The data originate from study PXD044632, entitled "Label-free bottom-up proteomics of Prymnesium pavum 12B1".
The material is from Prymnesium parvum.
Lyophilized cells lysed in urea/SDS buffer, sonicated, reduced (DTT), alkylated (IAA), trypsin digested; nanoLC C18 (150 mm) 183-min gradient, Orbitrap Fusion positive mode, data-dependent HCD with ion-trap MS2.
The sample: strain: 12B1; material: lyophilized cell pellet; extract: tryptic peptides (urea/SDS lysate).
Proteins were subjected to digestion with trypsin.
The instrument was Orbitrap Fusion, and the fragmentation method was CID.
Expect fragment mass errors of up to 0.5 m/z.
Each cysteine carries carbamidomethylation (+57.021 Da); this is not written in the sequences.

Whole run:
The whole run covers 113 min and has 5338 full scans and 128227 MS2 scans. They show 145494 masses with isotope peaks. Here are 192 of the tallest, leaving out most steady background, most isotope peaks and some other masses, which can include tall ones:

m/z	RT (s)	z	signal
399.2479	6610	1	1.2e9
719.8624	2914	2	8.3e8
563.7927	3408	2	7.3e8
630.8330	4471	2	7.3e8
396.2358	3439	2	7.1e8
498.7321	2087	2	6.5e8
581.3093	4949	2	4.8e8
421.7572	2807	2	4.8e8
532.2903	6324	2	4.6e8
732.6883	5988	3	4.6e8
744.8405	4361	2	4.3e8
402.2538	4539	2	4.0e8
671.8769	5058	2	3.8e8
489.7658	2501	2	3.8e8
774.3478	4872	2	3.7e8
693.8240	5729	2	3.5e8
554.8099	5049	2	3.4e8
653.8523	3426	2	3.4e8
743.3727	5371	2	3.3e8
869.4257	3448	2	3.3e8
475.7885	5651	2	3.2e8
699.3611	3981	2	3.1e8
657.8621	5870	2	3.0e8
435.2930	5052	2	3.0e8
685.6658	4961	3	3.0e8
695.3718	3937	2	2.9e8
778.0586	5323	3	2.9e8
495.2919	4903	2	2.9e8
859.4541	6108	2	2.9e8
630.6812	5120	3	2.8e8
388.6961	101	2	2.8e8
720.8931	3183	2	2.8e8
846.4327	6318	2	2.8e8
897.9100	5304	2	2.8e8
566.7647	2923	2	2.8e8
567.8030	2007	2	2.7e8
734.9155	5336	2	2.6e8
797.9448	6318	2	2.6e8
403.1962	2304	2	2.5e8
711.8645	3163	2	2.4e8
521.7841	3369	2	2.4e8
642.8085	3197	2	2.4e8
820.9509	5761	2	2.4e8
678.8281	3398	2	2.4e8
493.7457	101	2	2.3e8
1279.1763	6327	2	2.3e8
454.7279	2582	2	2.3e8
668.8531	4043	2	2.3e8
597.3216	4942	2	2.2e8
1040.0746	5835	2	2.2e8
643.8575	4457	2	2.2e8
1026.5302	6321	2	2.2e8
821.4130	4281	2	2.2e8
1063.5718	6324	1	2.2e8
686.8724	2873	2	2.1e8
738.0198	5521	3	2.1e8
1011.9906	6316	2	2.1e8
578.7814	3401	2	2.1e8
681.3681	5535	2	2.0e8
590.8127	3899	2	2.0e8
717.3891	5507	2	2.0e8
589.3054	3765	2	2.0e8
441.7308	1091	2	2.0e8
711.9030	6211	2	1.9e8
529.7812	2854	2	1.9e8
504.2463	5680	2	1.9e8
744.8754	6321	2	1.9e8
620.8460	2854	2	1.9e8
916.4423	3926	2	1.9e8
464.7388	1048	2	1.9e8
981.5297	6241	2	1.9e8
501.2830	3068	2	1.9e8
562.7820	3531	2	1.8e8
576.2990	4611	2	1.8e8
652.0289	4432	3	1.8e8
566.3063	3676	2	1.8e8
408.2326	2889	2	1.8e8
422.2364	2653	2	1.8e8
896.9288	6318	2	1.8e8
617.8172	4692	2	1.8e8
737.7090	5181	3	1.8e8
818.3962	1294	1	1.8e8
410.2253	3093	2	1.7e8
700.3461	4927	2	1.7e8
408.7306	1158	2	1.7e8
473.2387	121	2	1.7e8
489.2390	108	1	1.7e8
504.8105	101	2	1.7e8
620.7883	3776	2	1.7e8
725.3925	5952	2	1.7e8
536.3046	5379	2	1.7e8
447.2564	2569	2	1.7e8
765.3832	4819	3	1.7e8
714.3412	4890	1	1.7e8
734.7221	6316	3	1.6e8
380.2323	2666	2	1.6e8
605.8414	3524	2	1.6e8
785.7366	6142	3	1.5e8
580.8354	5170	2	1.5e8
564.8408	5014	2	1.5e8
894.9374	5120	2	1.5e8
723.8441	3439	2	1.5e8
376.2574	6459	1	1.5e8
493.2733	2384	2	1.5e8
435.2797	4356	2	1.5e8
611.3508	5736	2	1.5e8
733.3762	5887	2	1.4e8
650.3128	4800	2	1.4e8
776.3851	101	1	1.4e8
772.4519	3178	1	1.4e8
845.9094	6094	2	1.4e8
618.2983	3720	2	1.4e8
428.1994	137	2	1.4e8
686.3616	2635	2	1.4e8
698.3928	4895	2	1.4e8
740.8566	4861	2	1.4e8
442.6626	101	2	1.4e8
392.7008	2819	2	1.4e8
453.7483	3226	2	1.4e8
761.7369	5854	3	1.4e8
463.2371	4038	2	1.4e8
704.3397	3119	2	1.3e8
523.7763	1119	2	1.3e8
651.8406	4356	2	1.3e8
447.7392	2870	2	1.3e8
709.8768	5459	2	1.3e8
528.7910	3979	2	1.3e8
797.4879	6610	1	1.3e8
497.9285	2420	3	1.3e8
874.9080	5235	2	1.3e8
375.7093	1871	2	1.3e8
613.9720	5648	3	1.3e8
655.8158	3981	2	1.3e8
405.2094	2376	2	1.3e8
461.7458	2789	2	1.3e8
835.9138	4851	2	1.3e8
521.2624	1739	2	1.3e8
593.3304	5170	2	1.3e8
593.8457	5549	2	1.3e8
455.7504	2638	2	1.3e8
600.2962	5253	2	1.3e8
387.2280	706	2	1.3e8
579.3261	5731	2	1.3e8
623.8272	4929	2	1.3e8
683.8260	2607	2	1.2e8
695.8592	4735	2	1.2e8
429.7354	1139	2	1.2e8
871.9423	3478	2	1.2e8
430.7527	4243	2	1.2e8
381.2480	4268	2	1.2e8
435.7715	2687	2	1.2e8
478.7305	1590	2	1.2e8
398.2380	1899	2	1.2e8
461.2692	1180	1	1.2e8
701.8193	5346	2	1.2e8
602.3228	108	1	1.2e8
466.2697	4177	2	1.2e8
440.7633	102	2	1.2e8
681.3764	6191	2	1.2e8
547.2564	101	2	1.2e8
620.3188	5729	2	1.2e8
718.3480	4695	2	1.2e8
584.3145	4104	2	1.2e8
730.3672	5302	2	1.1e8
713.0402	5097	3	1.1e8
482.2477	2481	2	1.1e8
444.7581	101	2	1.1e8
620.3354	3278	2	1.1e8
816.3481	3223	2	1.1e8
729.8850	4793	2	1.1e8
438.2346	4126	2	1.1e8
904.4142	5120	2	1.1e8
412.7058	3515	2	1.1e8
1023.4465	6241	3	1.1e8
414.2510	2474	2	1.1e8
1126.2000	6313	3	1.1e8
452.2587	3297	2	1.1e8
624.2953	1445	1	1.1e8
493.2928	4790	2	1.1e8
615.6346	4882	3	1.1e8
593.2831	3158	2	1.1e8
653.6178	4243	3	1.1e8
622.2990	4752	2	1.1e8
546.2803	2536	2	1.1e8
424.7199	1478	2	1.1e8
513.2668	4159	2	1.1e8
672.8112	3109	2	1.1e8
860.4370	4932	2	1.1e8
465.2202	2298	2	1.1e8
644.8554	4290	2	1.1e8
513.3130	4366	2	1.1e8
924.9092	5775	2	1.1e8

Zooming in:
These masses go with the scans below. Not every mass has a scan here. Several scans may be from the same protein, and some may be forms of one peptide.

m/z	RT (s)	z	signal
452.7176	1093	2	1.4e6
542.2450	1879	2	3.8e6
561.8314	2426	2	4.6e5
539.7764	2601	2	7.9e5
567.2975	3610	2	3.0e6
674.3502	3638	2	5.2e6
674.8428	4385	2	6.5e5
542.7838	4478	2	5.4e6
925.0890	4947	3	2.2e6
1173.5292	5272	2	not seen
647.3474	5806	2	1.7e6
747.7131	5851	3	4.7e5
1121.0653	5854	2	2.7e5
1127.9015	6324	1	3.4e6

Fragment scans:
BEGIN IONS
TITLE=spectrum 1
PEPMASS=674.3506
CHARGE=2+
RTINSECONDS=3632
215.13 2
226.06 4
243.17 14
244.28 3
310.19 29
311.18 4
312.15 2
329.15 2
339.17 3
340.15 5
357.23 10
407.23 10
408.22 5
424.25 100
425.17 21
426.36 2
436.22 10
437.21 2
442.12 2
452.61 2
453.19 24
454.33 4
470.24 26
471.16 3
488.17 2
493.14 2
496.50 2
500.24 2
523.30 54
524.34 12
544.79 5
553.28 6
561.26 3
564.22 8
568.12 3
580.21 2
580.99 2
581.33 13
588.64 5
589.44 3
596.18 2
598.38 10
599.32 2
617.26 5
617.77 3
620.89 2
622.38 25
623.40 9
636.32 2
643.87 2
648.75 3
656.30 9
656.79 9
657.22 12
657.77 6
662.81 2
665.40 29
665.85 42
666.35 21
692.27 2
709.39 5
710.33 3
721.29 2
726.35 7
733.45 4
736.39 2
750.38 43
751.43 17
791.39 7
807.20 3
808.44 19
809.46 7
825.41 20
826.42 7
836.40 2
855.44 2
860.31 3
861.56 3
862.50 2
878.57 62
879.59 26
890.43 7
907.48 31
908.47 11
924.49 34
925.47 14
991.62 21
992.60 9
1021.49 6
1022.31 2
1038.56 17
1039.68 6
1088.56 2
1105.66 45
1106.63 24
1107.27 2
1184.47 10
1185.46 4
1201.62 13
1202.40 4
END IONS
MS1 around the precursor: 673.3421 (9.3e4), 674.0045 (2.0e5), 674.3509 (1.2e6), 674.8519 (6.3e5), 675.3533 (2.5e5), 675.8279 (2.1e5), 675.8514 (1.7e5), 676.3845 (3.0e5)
What each peak is:
a3+	215.13
b3-NH3+	226.06
b3+	243.17
y2+	310.19
b4-H2O+	339.17
b4-NH3+	340.15
b4+	357.23
y3-NH3+	407.23
y3+	424.25
y3+ 13C	425.17
b5-NH3+	453.19
b5-NH3+ 13C	454.33
b5+	470.24
b5+ 13C	471.16
y4+	523.30
y4+ 13C	524.34
y9++	553.28
b6-NH3+	581.33
b6+	598.38
b6+ 13C	599.32
y5+	622.38
y5+ 13C	623.40
precursor-H2O++	665.40
b7-NH3+	709.39
b7+	726.35
y6-NH3+	733.45
y6+	750.38
y6+ 13C	751.43
b8-NH3+	808.44
b8-NH3+ 13C	809.46
b8+	825.41
b8+ 13C	826.42
y7-NH3+	861.56
y7-NH3+ 13C	862.50
y7+	878.57
y7+ 13C	879.59
b9-NH3+	907.48
b9-NH3+ 13C	908.47
b9+	924.49
b9+ 13C	925.47
y8+	991.62
y8+ 13C	992.60
b10-NH3+	1021.49
b10-NH3+ 13C	1022.31
b10+	1038.56
b10+ 13C	1039.68
y9+	1105.66
y9+ 13C	1106.63
b11+	1201.62
Candidate sequences:
1. NGANLQQVVNYK - 0.99
Source protein: 14-3-3 domain-containing protein (AB1Y20_016960, A0AB34IBP5)

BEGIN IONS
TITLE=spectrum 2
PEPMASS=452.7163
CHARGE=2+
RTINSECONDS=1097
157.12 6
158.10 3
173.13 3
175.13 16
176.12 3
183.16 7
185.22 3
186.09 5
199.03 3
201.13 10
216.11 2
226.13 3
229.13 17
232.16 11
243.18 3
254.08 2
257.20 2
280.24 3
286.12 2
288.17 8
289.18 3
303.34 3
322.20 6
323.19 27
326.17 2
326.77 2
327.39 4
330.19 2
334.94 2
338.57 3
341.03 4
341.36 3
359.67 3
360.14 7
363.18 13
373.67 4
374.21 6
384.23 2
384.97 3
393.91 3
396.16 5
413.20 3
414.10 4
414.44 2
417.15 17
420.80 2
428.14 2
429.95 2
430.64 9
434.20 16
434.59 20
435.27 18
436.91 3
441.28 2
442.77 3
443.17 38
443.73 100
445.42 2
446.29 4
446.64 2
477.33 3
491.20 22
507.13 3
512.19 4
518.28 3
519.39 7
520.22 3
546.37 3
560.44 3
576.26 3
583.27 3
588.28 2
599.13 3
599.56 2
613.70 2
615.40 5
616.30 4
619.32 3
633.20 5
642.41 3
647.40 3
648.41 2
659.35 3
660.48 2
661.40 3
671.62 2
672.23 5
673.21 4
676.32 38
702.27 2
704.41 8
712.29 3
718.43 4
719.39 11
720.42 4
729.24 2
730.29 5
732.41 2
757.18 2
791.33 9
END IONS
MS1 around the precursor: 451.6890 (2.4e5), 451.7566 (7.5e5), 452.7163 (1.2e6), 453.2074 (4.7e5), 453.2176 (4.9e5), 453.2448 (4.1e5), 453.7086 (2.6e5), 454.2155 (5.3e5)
What each peak is:
y1-H2O+	157.12
y1+	175.13
a2+	201.13
b2+	229.13
y2+	232.16
b3+	286.12
y3+	363.18
b4+	414.10
precursor-H2O++	443.73
y4+	491.20
y5+	619.32
y6+	676.32
b7-H2O+	712.29
b7+	730.29
y7+	791.33
Candidate sequences:
1. LDGQQMGR - 0.99
Source protein: DNA/RNA-binding protein Alba-like domain-containing protein (AB1Y20_020236, A0AB34JXC9)

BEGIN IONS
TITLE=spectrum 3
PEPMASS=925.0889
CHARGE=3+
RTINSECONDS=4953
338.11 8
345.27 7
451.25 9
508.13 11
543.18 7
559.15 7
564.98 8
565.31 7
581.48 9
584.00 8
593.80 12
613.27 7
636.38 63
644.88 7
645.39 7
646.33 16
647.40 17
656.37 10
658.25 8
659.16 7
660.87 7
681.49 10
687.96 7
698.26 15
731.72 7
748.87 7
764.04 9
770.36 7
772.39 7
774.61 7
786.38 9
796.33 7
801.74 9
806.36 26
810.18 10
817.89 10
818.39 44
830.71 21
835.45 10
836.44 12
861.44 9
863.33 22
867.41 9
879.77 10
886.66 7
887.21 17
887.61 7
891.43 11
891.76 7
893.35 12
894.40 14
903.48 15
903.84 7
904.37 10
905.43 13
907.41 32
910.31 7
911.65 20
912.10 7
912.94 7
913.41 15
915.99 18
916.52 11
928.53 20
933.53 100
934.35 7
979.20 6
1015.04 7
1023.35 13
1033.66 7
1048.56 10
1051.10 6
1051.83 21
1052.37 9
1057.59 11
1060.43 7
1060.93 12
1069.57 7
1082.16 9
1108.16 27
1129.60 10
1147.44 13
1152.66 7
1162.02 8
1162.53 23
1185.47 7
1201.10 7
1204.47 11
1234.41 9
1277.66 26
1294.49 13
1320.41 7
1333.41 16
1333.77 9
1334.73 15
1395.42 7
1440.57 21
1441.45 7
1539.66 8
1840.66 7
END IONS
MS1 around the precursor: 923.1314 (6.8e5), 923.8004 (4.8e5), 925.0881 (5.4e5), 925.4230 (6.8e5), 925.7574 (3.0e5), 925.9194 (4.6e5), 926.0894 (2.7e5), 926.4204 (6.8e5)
What each peak is:
y2+	338.11
y3+	451.25
b5+	543.18
y4+	565.31
y5+	636.38
b13++	748.87
y13++	770.36
b14++	806.36
b7+	818.39
y7+	836.44
b15++	863.33
b8+	905.43
y8-NH3+	916.52
y8+	933.53
y8+ 13C	934.35
y9+	1048.56
y18++	1052.37
b19-H2O++	1060.43
b19++	1069.57
b10+	1147.44
b21++	1162.02
b11+	1234.41
y11+	1277.66
y12+	1440.57
y12+ 13C	1441.45
y13+	1539.66
b16+	1840.66
Candidate sequences:
1. DPSKDQFSQNSVYDNDPTVANIYR - 0.99
Source protein: non-specific serine/threonine protein kinase (AB1Y20_019401, A0AB34JUI1)

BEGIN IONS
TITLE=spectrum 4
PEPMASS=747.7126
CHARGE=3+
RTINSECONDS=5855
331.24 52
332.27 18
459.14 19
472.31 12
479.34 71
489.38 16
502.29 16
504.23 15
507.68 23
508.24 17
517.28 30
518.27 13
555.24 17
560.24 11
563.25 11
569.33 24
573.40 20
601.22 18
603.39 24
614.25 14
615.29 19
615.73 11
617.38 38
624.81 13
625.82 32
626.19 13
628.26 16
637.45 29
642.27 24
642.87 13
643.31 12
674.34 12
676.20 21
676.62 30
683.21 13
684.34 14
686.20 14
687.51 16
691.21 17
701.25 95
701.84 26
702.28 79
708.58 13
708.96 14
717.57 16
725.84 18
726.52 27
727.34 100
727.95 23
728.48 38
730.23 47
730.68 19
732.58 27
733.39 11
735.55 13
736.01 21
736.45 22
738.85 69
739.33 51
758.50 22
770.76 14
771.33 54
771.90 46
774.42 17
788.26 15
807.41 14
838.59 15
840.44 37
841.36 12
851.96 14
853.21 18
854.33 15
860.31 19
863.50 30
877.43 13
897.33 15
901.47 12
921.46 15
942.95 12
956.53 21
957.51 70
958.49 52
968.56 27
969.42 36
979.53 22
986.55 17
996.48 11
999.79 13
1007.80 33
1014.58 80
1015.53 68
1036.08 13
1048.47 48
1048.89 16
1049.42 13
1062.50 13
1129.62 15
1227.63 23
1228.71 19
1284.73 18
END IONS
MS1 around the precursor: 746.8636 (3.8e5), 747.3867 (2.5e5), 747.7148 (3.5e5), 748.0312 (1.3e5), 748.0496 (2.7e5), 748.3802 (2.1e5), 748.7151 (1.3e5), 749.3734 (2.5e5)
What each peak is:
y3+	331.24
y9++	479.34
b5+	517.28
b5+ 13C	518.27
y5+	573.40
b6+	614.25
y12++	637.45
b12++	642.87
y13++	701.25
b7+	727.34
b8+	840.44
b8+ 13C	841.36
y17++	942.95
y9+	957.51
y9+ 13C	958.49
b9+	968.56
y10+	1014.58
b20++	1048.47
b11+	1227.63
b11+ 13C	1228.71
Candidate sequences:
1. AAVDCPILQCVGPSSINQAIK - 0.99
Source protein: DNA/RNA-binding protein Alba-like domain-containing protein (AB1Y20_020236, A0AB34JXC9)

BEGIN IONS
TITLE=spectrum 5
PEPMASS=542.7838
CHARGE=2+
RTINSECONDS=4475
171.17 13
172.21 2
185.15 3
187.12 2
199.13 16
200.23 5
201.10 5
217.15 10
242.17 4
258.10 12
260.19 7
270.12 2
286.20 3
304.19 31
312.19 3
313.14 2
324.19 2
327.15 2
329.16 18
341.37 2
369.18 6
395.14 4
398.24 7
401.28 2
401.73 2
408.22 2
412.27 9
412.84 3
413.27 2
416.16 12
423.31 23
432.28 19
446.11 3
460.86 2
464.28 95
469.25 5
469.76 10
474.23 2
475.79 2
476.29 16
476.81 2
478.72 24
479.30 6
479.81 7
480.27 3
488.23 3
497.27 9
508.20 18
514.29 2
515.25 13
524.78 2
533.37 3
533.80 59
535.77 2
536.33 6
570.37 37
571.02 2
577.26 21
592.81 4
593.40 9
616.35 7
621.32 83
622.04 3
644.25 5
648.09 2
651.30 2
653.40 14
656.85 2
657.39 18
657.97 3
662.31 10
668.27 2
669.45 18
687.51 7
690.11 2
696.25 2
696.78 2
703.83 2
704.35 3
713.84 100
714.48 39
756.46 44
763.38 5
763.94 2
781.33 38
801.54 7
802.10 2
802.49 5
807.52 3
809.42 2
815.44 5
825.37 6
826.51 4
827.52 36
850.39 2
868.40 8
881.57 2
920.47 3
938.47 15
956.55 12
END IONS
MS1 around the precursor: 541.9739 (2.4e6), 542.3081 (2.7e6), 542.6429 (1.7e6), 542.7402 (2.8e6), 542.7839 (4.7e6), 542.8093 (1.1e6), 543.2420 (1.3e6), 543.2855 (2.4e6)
What each peak is:
y2-H2O+	242.17
b3+	258.10
y2+	260.19
b4+	329.16
b5-H2O+	398.24
b5+	416.16
y3+	423.31
y8++	478.72
b6-H2O+	497.27
b6+	515.25
precursor-H2O++	533.80
y4+	570.37
b7-H2O+	644.25
b7+	662.31
y5+	669.45
y6+	756.46
b8+	825.37
b8+ 13C	826.51
y7+	827.52
b9-H2O+	920.47
b9+	938.47
y8+	956.55
Candidate sequences:
1. GAEASVFYLK - 0.99
Source protein: 14-3-3 domain-containing protein (AB1Y20_016960, A0AB34IBP5)

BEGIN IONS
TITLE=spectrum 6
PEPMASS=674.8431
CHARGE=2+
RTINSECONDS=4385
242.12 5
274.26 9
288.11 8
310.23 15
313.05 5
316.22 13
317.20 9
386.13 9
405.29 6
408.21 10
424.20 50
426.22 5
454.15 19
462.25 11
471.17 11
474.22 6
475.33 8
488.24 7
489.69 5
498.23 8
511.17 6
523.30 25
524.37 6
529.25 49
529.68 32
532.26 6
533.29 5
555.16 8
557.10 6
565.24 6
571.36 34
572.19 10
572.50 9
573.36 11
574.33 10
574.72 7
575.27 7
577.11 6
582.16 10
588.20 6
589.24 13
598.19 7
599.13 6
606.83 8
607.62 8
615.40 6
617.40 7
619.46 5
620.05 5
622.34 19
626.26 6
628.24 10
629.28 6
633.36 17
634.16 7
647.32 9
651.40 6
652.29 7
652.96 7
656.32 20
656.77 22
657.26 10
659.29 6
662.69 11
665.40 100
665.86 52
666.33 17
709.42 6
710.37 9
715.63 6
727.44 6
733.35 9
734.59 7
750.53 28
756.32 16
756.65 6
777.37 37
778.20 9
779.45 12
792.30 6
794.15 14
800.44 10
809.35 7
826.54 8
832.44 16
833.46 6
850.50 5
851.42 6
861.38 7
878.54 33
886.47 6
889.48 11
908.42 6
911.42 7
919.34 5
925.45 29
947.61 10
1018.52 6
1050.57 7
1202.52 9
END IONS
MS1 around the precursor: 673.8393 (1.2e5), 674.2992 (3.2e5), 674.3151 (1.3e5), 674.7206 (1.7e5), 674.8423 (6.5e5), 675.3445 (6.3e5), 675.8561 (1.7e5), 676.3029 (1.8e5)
Relative to scan 1, the neutral mass is about 0.99 Da heavier. Recurring here: scan 1's y2+, y3+, y4+, y5+, y6+ and y7+.
What each peak is:
y2+	310.23
y3+	424.20
b5-NH3+	454.15
b5+	471.17
y4+	523.30
y4+ 13C	524.37
y11++	617.40
y5+	622.34
precursor-H2O++	665.40
b7-H2O+	709.42
b7-NH3+	710.37
b7+	727.44
y6-NH3+	733.35
y6+	750.53
b8-NH3+	809.35
b8+	826.54
y7-NH3+	861.38
y7+	878.54
b9-NH3+	908.42
b9+	925.45
b11+	1202.52
Candidate sequences:
1. N[+0.9840]GANLQQVVNYK - 0.75
2. NGAN[+0.9840]LQQVVNYK - 0.20
Source protein: 14-3-3 domain-containing protein (AB1Y20_016960, A0AB34IBP5)

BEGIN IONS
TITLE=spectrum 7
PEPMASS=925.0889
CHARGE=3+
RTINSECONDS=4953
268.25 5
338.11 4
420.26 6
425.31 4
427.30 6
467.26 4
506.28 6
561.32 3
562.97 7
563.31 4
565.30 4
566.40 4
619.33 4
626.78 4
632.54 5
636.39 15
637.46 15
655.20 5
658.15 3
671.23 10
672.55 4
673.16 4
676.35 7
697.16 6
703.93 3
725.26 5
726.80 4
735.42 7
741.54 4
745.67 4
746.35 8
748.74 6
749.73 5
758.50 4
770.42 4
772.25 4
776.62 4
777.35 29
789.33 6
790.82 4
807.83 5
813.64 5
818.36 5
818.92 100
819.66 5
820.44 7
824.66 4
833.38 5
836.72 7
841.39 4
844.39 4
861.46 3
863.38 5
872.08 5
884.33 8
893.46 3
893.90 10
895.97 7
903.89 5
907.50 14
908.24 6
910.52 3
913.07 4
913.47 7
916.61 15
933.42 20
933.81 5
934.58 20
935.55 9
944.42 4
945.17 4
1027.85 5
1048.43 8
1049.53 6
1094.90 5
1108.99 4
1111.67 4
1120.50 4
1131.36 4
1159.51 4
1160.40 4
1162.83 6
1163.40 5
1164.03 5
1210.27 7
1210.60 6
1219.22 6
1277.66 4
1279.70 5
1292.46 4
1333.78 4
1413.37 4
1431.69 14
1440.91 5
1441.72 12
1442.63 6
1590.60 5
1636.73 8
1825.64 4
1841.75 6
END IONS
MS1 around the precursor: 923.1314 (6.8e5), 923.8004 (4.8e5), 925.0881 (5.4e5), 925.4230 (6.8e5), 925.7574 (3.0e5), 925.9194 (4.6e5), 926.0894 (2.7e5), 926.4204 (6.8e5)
Same precursor as scan 3 and at about the same time. The peaks in common include that scan's b15++, y2+, y4+, y5+, y8+, y9+, y11+ and y13++.
What each peak is:
y2+	338.11
y4+	565.30
y5-NH3+	619.33
y5+	636.39
b6+	671.23
y6+	735.42
y13++	770.42
b15++	863.38
y8-NH3+	916.61
y8+	933.42
y9+	1048.43
y9+ 13C	1049.53
y11+	1277.66
Candidate sequences:
1. DPSKDQFSQNSVYDNDPTVANIYR - 0.99
Source protein: non-specific serine/threonine protein kinase (AB1Y20_019401, A0AB34JUI1)

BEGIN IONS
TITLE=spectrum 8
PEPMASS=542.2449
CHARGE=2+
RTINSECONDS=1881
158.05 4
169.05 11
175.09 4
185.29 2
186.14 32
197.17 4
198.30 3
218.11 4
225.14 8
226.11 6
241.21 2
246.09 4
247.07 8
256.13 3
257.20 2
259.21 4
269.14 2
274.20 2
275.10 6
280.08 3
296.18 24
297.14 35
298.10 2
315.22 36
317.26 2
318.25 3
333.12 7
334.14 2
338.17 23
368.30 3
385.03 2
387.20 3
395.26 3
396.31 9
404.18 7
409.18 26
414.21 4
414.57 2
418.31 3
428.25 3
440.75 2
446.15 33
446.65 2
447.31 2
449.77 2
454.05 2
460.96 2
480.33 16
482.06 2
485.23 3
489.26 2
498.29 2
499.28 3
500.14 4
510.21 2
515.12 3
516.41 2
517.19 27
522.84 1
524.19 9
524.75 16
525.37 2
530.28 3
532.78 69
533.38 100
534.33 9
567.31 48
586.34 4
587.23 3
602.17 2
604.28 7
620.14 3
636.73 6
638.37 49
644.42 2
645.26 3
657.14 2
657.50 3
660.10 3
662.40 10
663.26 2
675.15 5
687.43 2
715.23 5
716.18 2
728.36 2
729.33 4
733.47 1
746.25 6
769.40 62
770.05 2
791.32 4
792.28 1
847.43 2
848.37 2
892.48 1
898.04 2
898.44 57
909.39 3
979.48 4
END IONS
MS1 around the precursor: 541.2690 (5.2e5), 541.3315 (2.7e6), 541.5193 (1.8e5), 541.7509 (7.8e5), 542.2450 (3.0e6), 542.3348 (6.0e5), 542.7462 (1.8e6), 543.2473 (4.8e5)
What each peak is:
b2-NH3+	169.05
y1+	175.09
b2+	186.14
b3-H2O+	297.14
b3+	315.22
y2+	338.17
y3+	409.18
b4-H2O+	428.25
b4+	446.15
y8++	449.77
y4+	480.33
b5-H2O+	499.28
b5-NH3+	500.14
b5+	517.19
precursor-H2O++	533.38
y5+	567.31
b6-H2O+	586.34
b6+	604.28
y6+	638.37
b8-H2O+	728.36
b8-NH3+	729.33
b8+	746.25
y7+	769.40
y8+	898.44
b9+	909.39
Candidate sequences:
1. NAEMASAAYR - 0.99
Source protein: 14-3-3 domain-containing protein (AB1Y20_016960, A0AB34IBP5)

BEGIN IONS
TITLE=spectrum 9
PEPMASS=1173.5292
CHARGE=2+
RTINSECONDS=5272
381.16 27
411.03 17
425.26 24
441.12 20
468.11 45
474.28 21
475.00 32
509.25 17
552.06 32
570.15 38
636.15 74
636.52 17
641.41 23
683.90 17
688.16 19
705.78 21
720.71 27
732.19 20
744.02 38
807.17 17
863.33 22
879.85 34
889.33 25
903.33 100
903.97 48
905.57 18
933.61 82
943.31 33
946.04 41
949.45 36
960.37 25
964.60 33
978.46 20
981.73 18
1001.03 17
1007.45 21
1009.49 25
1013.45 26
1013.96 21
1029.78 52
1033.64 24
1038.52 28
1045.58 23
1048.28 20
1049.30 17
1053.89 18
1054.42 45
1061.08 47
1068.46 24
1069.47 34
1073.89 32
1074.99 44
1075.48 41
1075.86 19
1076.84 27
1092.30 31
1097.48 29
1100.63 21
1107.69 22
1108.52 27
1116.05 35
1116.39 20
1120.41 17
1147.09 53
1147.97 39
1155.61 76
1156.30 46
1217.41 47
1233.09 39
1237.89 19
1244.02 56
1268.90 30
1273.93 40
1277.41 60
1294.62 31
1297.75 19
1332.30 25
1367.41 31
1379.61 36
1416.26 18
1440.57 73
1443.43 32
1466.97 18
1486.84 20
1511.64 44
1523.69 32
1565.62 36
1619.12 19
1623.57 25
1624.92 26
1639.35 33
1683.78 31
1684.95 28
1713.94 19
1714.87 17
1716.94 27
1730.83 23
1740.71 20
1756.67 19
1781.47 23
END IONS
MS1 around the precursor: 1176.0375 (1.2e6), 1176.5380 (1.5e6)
Compared with scan 3, this peptide measures about 427.20 Da lighter. Recurring here: that scan's y5+, y8+, y9+, y11+ and y12+. Shifted by that mass: that scan's b11+ to 807.17 (b7+ here).
What each peak is:
y5+	636.15
y12++	720.71
b7+	807.17
b8-NH3+	889.33
y8+	933.61
y17++	978.46
y9+	1048.28
b9+	1069.47
y19++	1116.05
y11+	1277.41
y12+	1440.57
y15+	1740.71
b16+	1781.47
Candidate sequences:
1. DQFSQNSVYDNDPTVANIYR - 0.85
2. another sequence or form - 0.15
Source protein: non-specific serine/threonine protein kinase (AB1Y20_019401, A0AB34JUI1)

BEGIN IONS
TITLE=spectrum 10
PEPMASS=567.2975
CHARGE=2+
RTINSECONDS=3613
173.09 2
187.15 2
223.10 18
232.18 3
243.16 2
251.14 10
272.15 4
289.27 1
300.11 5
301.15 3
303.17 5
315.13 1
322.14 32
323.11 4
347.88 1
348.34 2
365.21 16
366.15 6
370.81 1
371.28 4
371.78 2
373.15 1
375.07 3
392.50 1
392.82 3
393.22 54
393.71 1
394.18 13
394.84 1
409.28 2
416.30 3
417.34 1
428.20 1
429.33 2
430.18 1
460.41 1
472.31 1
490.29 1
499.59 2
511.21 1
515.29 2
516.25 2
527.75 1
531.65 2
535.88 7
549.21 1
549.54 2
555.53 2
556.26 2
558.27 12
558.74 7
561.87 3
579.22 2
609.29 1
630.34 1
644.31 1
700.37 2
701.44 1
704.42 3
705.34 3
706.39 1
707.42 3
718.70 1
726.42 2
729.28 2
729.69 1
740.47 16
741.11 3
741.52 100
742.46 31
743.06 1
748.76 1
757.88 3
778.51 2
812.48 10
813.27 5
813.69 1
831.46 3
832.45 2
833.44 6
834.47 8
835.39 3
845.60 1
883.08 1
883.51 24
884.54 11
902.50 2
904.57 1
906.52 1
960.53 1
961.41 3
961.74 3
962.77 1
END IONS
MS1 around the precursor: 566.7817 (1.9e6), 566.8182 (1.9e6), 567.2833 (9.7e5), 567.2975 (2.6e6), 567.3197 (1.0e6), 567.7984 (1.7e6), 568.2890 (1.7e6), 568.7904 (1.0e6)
What each peak is:
a2+	223.10
y2+	232.18
b2+	251.14
y3+	303.17
b3+	322.14
a4+	365.21
y7++	371.28
b4+	393.22
y4+	416.30
precursor-H2O++	558.27
y7+	741.52
y7+ 13C	742.46
y8+	812.48
b8+	831.46
b8+ 13C	832.45
y9+	883.51
y9+ 13C	884.54
b9+	902.50
Candidate sequences:
1. SYAAPEVLAGR - 0.99
Source protein: non-specific serine/threonine protein kinase (AB1Y20_019401, A0AB34JUI1)

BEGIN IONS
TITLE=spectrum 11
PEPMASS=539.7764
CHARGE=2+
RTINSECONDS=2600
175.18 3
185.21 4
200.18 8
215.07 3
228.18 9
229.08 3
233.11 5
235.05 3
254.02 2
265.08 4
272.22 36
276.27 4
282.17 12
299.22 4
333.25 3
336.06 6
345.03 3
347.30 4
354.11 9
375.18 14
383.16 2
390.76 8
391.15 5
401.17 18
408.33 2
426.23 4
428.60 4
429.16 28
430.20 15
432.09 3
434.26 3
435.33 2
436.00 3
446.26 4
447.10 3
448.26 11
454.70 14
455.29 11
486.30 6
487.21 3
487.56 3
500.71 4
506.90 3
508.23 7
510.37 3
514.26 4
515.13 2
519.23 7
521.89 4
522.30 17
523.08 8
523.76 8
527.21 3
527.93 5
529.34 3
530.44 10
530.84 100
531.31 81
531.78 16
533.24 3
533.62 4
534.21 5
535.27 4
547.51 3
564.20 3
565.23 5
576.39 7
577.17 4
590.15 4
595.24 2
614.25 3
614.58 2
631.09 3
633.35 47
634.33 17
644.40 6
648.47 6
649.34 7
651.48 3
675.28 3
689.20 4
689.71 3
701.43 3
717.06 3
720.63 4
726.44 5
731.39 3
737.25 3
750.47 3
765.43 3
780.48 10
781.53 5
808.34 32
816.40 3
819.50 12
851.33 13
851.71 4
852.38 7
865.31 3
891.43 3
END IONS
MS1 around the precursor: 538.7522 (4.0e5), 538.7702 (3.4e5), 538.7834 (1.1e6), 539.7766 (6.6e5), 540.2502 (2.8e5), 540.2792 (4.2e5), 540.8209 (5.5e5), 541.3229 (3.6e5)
What each peak is:
a2+	200.18
b2+	228.18
b3-NH3+	282.17
b3+	299.22
y3+	333.25
y8++	390.76
b4-NH3+	429.16
b4+	446.26
y4+	448.26
b5-NH3+	486.30
precursor-H2O++	530.84
y6+	576.39
y7+	633.35
y7+ 13C	634.33
y8+	780.48
y8+ 13C	781.53
b9-NH3+	816.40
y9+	851.33
Candidate sequences:
1. QVAFGGADSVK - 0.99
Source protein: non-specific serine/threonine protein kinase (AB1Y20_019401, A0AB34JUI1)

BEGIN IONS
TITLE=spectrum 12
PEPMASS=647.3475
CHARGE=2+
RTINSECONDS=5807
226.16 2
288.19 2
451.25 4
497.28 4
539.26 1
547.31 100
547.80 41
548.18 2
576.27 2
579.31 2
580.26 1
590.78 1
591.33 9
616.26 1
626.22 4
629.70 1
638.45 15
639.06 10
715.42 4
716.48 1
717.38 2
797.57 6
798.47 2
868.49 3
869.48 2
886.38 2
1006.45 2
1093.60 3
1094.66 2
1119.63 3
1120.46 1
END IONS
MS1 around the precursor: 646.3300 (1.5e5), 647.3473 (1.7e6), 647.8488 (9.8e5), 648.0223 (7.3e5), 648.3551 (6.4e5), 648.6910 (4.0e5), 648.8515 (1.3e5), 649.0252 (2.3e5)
What each peak is:
y2+	288.19
y3+	451.25
b5+	497.28
y9++	547.31
y4+	579.31
y4+ 13C	580.26
b6-H2O+	626.22
precursor-H2O++	638.45
precursor-NH3++	639.06
b7+	715.42
b7+ 13C	716.48
y6+	797.57
y6+ 13C	798.47
y7+	868.49
y7+ 13C	869.48
y9+	1093.60
y9+ 13C	1094.66
b10+	1119.63
b10+ 13C	1120.46
Candidate sequences:
1. LSPQAFAQYLR - 0.99
Source protein: Uncharacterized protein (AB1Y20_004801, A0AB34IXJ8)

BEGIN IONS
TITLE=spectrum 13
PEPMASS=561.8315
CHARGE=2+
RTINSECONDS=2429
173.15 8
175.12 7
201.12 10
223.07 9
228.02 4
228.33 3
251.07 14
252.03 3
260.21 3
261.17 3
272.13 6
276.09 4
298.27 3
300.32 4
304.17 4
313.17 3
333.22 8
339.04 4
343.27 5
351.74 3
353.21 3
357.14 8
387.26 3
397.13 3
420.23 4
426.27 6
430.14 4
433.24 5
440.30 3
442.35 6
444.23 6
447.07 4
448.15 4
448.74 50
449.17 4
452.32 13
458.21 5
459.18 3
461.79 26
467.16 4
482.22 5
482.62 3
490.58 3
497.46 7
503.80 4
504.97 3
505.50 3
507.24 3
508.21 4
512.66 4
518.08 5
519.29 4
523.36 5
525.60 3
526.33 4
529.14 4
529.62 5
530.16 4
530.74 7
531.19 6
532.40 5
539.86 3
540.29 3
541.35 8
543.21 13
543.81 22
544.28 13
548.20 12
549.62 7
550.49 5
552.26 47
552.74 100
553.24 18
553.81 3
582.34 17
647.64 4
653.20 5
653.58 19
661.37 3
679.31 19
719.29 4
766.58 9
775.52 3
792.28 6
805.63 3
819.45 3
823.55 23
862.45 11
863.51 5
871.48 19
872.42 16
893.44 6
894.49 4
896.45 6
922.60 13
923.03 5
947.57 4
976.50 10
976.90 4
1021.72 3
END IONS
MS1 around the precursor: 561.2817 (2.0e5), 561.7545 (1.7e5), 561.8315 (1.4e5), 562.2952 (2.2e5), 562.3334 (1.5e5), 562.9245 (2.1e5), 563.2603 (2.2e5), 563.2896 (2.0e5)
What each peak is:
a2+	173.15
b2+	201.12
y2+	260.21
a3+	272.13
b3+	300.32
b4+	357.14
b5-H2O+	452.32
y9++	461.79
b6-H2O+	523.36
b6+	541.35
precursor-H2O++	552.74
y5+	582.34
y6+	653.58
y7+	766.58
y8+	823.55
y9+	922.60
b10+	976.50
y10+	1021.72
Candidate sequences:
1. TVVGIAGQHLK - 0.99
Source protein: Cilia- and flagella-associated protein 43 (AB1Y20_001814, A0AB34KCT4)

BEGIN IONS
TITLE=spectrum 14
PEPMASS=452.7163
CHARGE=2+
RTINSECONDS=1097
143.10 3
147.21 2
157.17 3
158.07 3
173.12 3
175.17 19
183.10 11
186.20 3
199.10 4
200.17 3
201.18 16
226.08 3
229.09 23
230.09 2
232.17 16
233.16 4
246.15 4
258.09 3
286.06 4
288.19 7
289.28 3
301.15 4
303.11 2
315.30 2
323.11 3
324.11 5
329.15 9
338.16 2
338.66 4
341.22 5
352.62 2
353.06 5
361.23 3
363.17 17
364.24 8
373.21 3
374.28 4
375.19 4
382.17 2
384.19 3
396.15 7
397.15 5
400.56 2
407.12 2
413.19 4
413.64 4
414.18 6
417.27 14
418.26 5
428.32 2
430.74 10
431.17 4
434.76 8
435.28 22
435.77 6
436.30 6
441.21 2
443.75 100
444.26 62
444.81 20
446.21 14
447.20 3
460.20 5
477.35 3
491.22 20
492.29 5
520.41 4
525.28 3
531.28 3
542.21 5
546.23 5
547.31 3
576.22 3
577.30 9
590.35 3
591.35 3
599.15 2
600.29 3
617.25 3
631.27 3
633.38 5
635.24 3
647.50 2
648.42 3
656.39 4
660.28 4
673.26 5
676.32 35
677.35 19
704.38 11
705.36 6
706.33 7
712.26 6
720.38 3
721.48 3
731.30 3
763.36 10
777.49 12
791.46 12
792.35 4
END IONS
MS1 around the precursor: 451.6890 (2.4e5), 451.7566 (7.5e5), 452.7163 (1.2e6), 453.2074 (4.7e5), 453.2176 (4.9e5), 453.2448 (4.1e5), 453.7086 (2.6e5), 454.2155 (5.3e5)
Same precursor as scan 2 and at about the same time. Shared peaks include scan 2's b3+, b4+, y1+, y2+, y3+, y4+, y6+ and y7+.
What each peak is:
y1+	175.17
a2+	201.18
b2+	229.09
y2+	232.17
b3+	286.06
y3+	363.17
b4+	414.18
precursor-H2O++	443.75
y4+	491.22
y4+ 13C	492.29
b5+	542.21
b6+	673.26
y6+	676.32
y6+ 13C	677.35
y7+	791.46
y7+ 13C	792.35
Candidate sequences:
1. LDGQQMGR - 0.99
Source protein: DNA/RNA-binding protein Alba-like domain-containing protein (AB1Y20_020236, A0AB34JXC9)

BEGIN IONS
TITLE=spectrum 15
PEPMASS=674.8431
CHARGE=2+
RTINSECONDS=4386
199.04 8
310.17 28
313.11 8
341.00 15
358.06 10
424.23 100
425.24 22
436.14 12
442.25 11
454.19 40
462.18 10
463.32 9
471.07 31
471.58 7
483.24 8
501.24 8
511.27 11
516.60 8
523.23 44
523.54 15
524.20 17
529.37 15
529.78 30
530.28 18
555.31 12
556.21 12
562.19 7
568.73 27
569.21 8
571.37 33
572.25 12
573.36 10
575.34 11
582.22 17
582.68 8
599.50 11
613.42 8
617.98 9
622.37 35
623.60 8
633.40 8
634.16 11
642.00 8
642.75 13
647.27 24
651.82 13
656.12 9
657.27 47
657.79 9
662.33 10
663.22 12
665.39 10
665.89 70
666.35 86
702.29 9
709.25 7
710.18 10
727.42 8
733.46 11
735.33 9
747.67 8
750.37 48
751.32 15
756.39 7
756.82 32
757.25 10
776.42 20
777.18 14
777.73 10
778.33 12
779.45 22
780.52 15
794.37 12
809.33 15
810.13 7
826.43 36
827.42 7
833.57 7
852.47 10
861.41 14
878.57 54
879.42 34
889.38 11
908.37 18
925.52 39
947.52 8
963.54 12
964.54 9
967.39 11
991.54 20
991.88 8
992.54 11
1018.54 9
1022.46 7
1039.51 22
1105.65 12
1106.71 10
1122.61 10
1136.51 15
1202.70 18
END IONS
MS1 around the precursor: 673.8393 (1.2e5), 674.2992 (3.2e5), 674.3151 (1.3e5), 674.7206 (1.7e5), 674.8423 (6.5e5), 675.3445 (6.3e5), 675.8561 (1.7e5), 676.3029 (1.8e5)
Compared with scan 1, the neutral mass is about 0.99 Da heavier. The peaks in common include scan 1's y2+, y3+, y4+, y5+, y6+, y7+, y8+ and y9+.
What each peak is:
y2+	310.17
b4+	358.06
y3+	424.23
y3+ 13C	425.24
b5-NH3+	454.19
y4+	523.23
b6-NH3+	582.22
y5+	622.37
precursor-H2O++	665.89
b7-H2O+	709.25
b7+	727.42
y6+	750.37
y6+ 13C	751.32
b8+	826.43
b8+ 13C	827.42
y7-NH3+	861.41
y7+	878.57
y7+ 13C	879.42
b9+	925.52
y8+	991.54
b10-NH3+	1022.46
b10+	1039.51
y9+	1105.65
y9+ 13C	1106.71
b11+	1202.70
Candidate sequences:
1. N[+0.9840]GANLQQVVNYK - 0.80
2. NGAN[+0.9840]LQQVVNYK - 0.10
Source protein: 14-3-3 domain-containing protein (AB1Y20_016960, A0AB34IBP5)

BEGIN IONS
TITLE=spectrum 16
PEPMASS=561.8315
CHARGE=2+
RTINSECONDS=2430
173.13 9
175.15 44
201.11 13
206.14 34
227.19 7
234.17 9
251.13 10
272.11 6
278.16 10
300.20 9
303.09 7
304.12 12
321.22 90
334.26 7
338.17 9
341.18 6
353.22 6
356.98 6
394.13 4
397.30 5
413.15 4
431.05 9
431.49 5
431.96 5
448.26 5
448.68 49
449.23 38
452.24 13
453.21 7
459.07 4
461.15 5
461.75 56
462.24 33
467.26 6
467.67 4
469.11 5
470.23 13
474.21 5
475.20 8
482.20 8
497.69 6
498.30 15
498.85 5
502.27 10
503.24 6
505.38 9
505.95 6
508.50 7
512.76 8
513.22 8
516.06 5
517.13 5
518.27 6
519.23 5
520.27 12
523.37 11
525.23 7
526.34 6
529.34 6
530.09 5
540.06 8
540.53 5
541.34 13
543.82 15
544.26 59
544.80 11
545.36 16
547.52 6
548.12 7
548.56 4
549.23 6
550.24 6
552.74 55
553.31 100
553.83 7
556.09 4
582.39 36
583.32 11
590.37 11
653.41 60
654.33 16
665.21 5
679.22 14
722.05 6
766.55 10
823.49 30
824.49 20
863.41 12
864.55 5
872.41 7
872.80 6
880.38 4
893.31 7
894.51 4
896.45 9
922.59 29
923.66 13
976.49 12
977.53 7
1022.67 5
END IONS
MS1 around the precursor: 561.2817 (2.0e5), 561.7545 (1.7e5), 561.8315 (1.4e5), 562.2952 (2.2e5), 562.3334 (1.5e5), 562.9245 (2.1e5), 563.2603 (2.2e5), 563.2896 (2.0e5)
Same precursor as scan 13 and at about the same time. Recurring here: scan 13's b6+, b10+, y5+, y6+, y7+, y8+, y9+ and y9++.
What each peak is:
a2+	173.13
b2+	201.11
a3+	272.11
b3+	300.20
y3+	397.30
b5-H2O+	452.24
y9++	461.75
b5+	470.23
b6-H2O+	523.37
y4+	525.23
b6+	541.34
precursor-H2O++	553.31
y5+	582.39
y5+ 13C	583.32
y6+	653.41
y6+ 13C	654.33
y7+	766.55
y8+	823.49
y8+ 13C	824.49
b9+	863.41
b9+ 13C	864.55
y9+	922.59
y9+ 13C	923.66
b10+	976.49
b10+ 13C	977.53
Candidate sequences:
1. TVVGIAGQHLK - 0.99
Source protein: Cilia- and flagella-associated protein 43 (AB1Y20_001814, A0AB34KCT4)

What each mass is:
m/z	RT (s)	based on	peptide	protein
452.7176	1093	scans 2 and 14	LDGQQMGR	DNA/RNA-binding protein Alba-like domain-containing protein (A0AB34JXC9)
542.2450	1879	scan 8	NAEMASAAYR	14-3-3 domain-containing protein (A0AB34IBP5)
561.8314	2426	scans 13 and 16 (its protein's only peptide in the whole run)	TVVGIAGQHLK	Cilia- and flagella-associated protein 43 (A0AB34KCT4) (rests on one peptide)
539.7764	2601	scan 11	QVAFGGADSVK	non-specific serine/threonine protein kinase (A0AB34JUI1)
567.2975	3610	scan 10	SYAAPEVLAGR	non-specific serine/threonine protein kinase (A0AB34JUI1)
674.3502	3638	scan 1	NGANLQQVVNYK	14-3-3 domain-containing protein (A0AB34IBP5)
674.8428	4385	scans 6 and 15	N[+0.9840]GANLQQVVNYK (site uncertain)	14-3-3 domain-containing protein (A0AB34IBP5)
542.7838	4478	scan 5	GAEASVFYLK	14-3-3 domain-containing protein (A0AB34IBP5)
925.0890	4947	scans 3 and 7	DPSKDQFSQNSVYDNDPTVANIYR	non-specific serine/threonine protein kinase (A0AB34JUI1)
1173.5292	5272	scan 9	DQFSQNSVYDNDPTVANIYR	non-specific serine/threonine protein kinase (A0AB34JUI1)
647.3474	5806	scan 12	LSPQAFAQYLR	Uncharacterized protein (A0AB34IXJ8)
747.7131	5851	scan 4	AAVDCPILQCVGPSSINQAIK	DNA/RNA-binding protein Alba-like domain-containing protein (A0AB34JXC9)
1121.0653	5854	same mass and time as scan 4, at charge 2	AAVDCPILQCVGPSSINQAIK	DNA/RNA-binding protein Alba-like domain-containing protein (A0AB34JXC9)
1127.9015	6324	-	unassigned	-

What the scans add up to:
- Scans 1, 5, 6, 8 and 15: 3 peptides of 14-3-3 domain-containing protein (AB1Y20_016960, A0AB34IBP5). These scans cover residues 78-89, 117-126 and 147-156 of its 240 residues.
- Scans 2, 4 and 14: 2 peptides of DNA/RNA-binding protein Alba-like domain-containing protein (AB1Y20_020236, A0AB34JXC9). These scans cover residues 92-112 and 144-151 of its 266 residues.
- Scans 3, 7, 9, 10 and 11: 4 peptides of non-specific serine/threonine protein kinase (AB1Y20_019401, A0AB34JUI1). These scans cover residues 199-209, 308-331 and 379-389 of its 394 residues.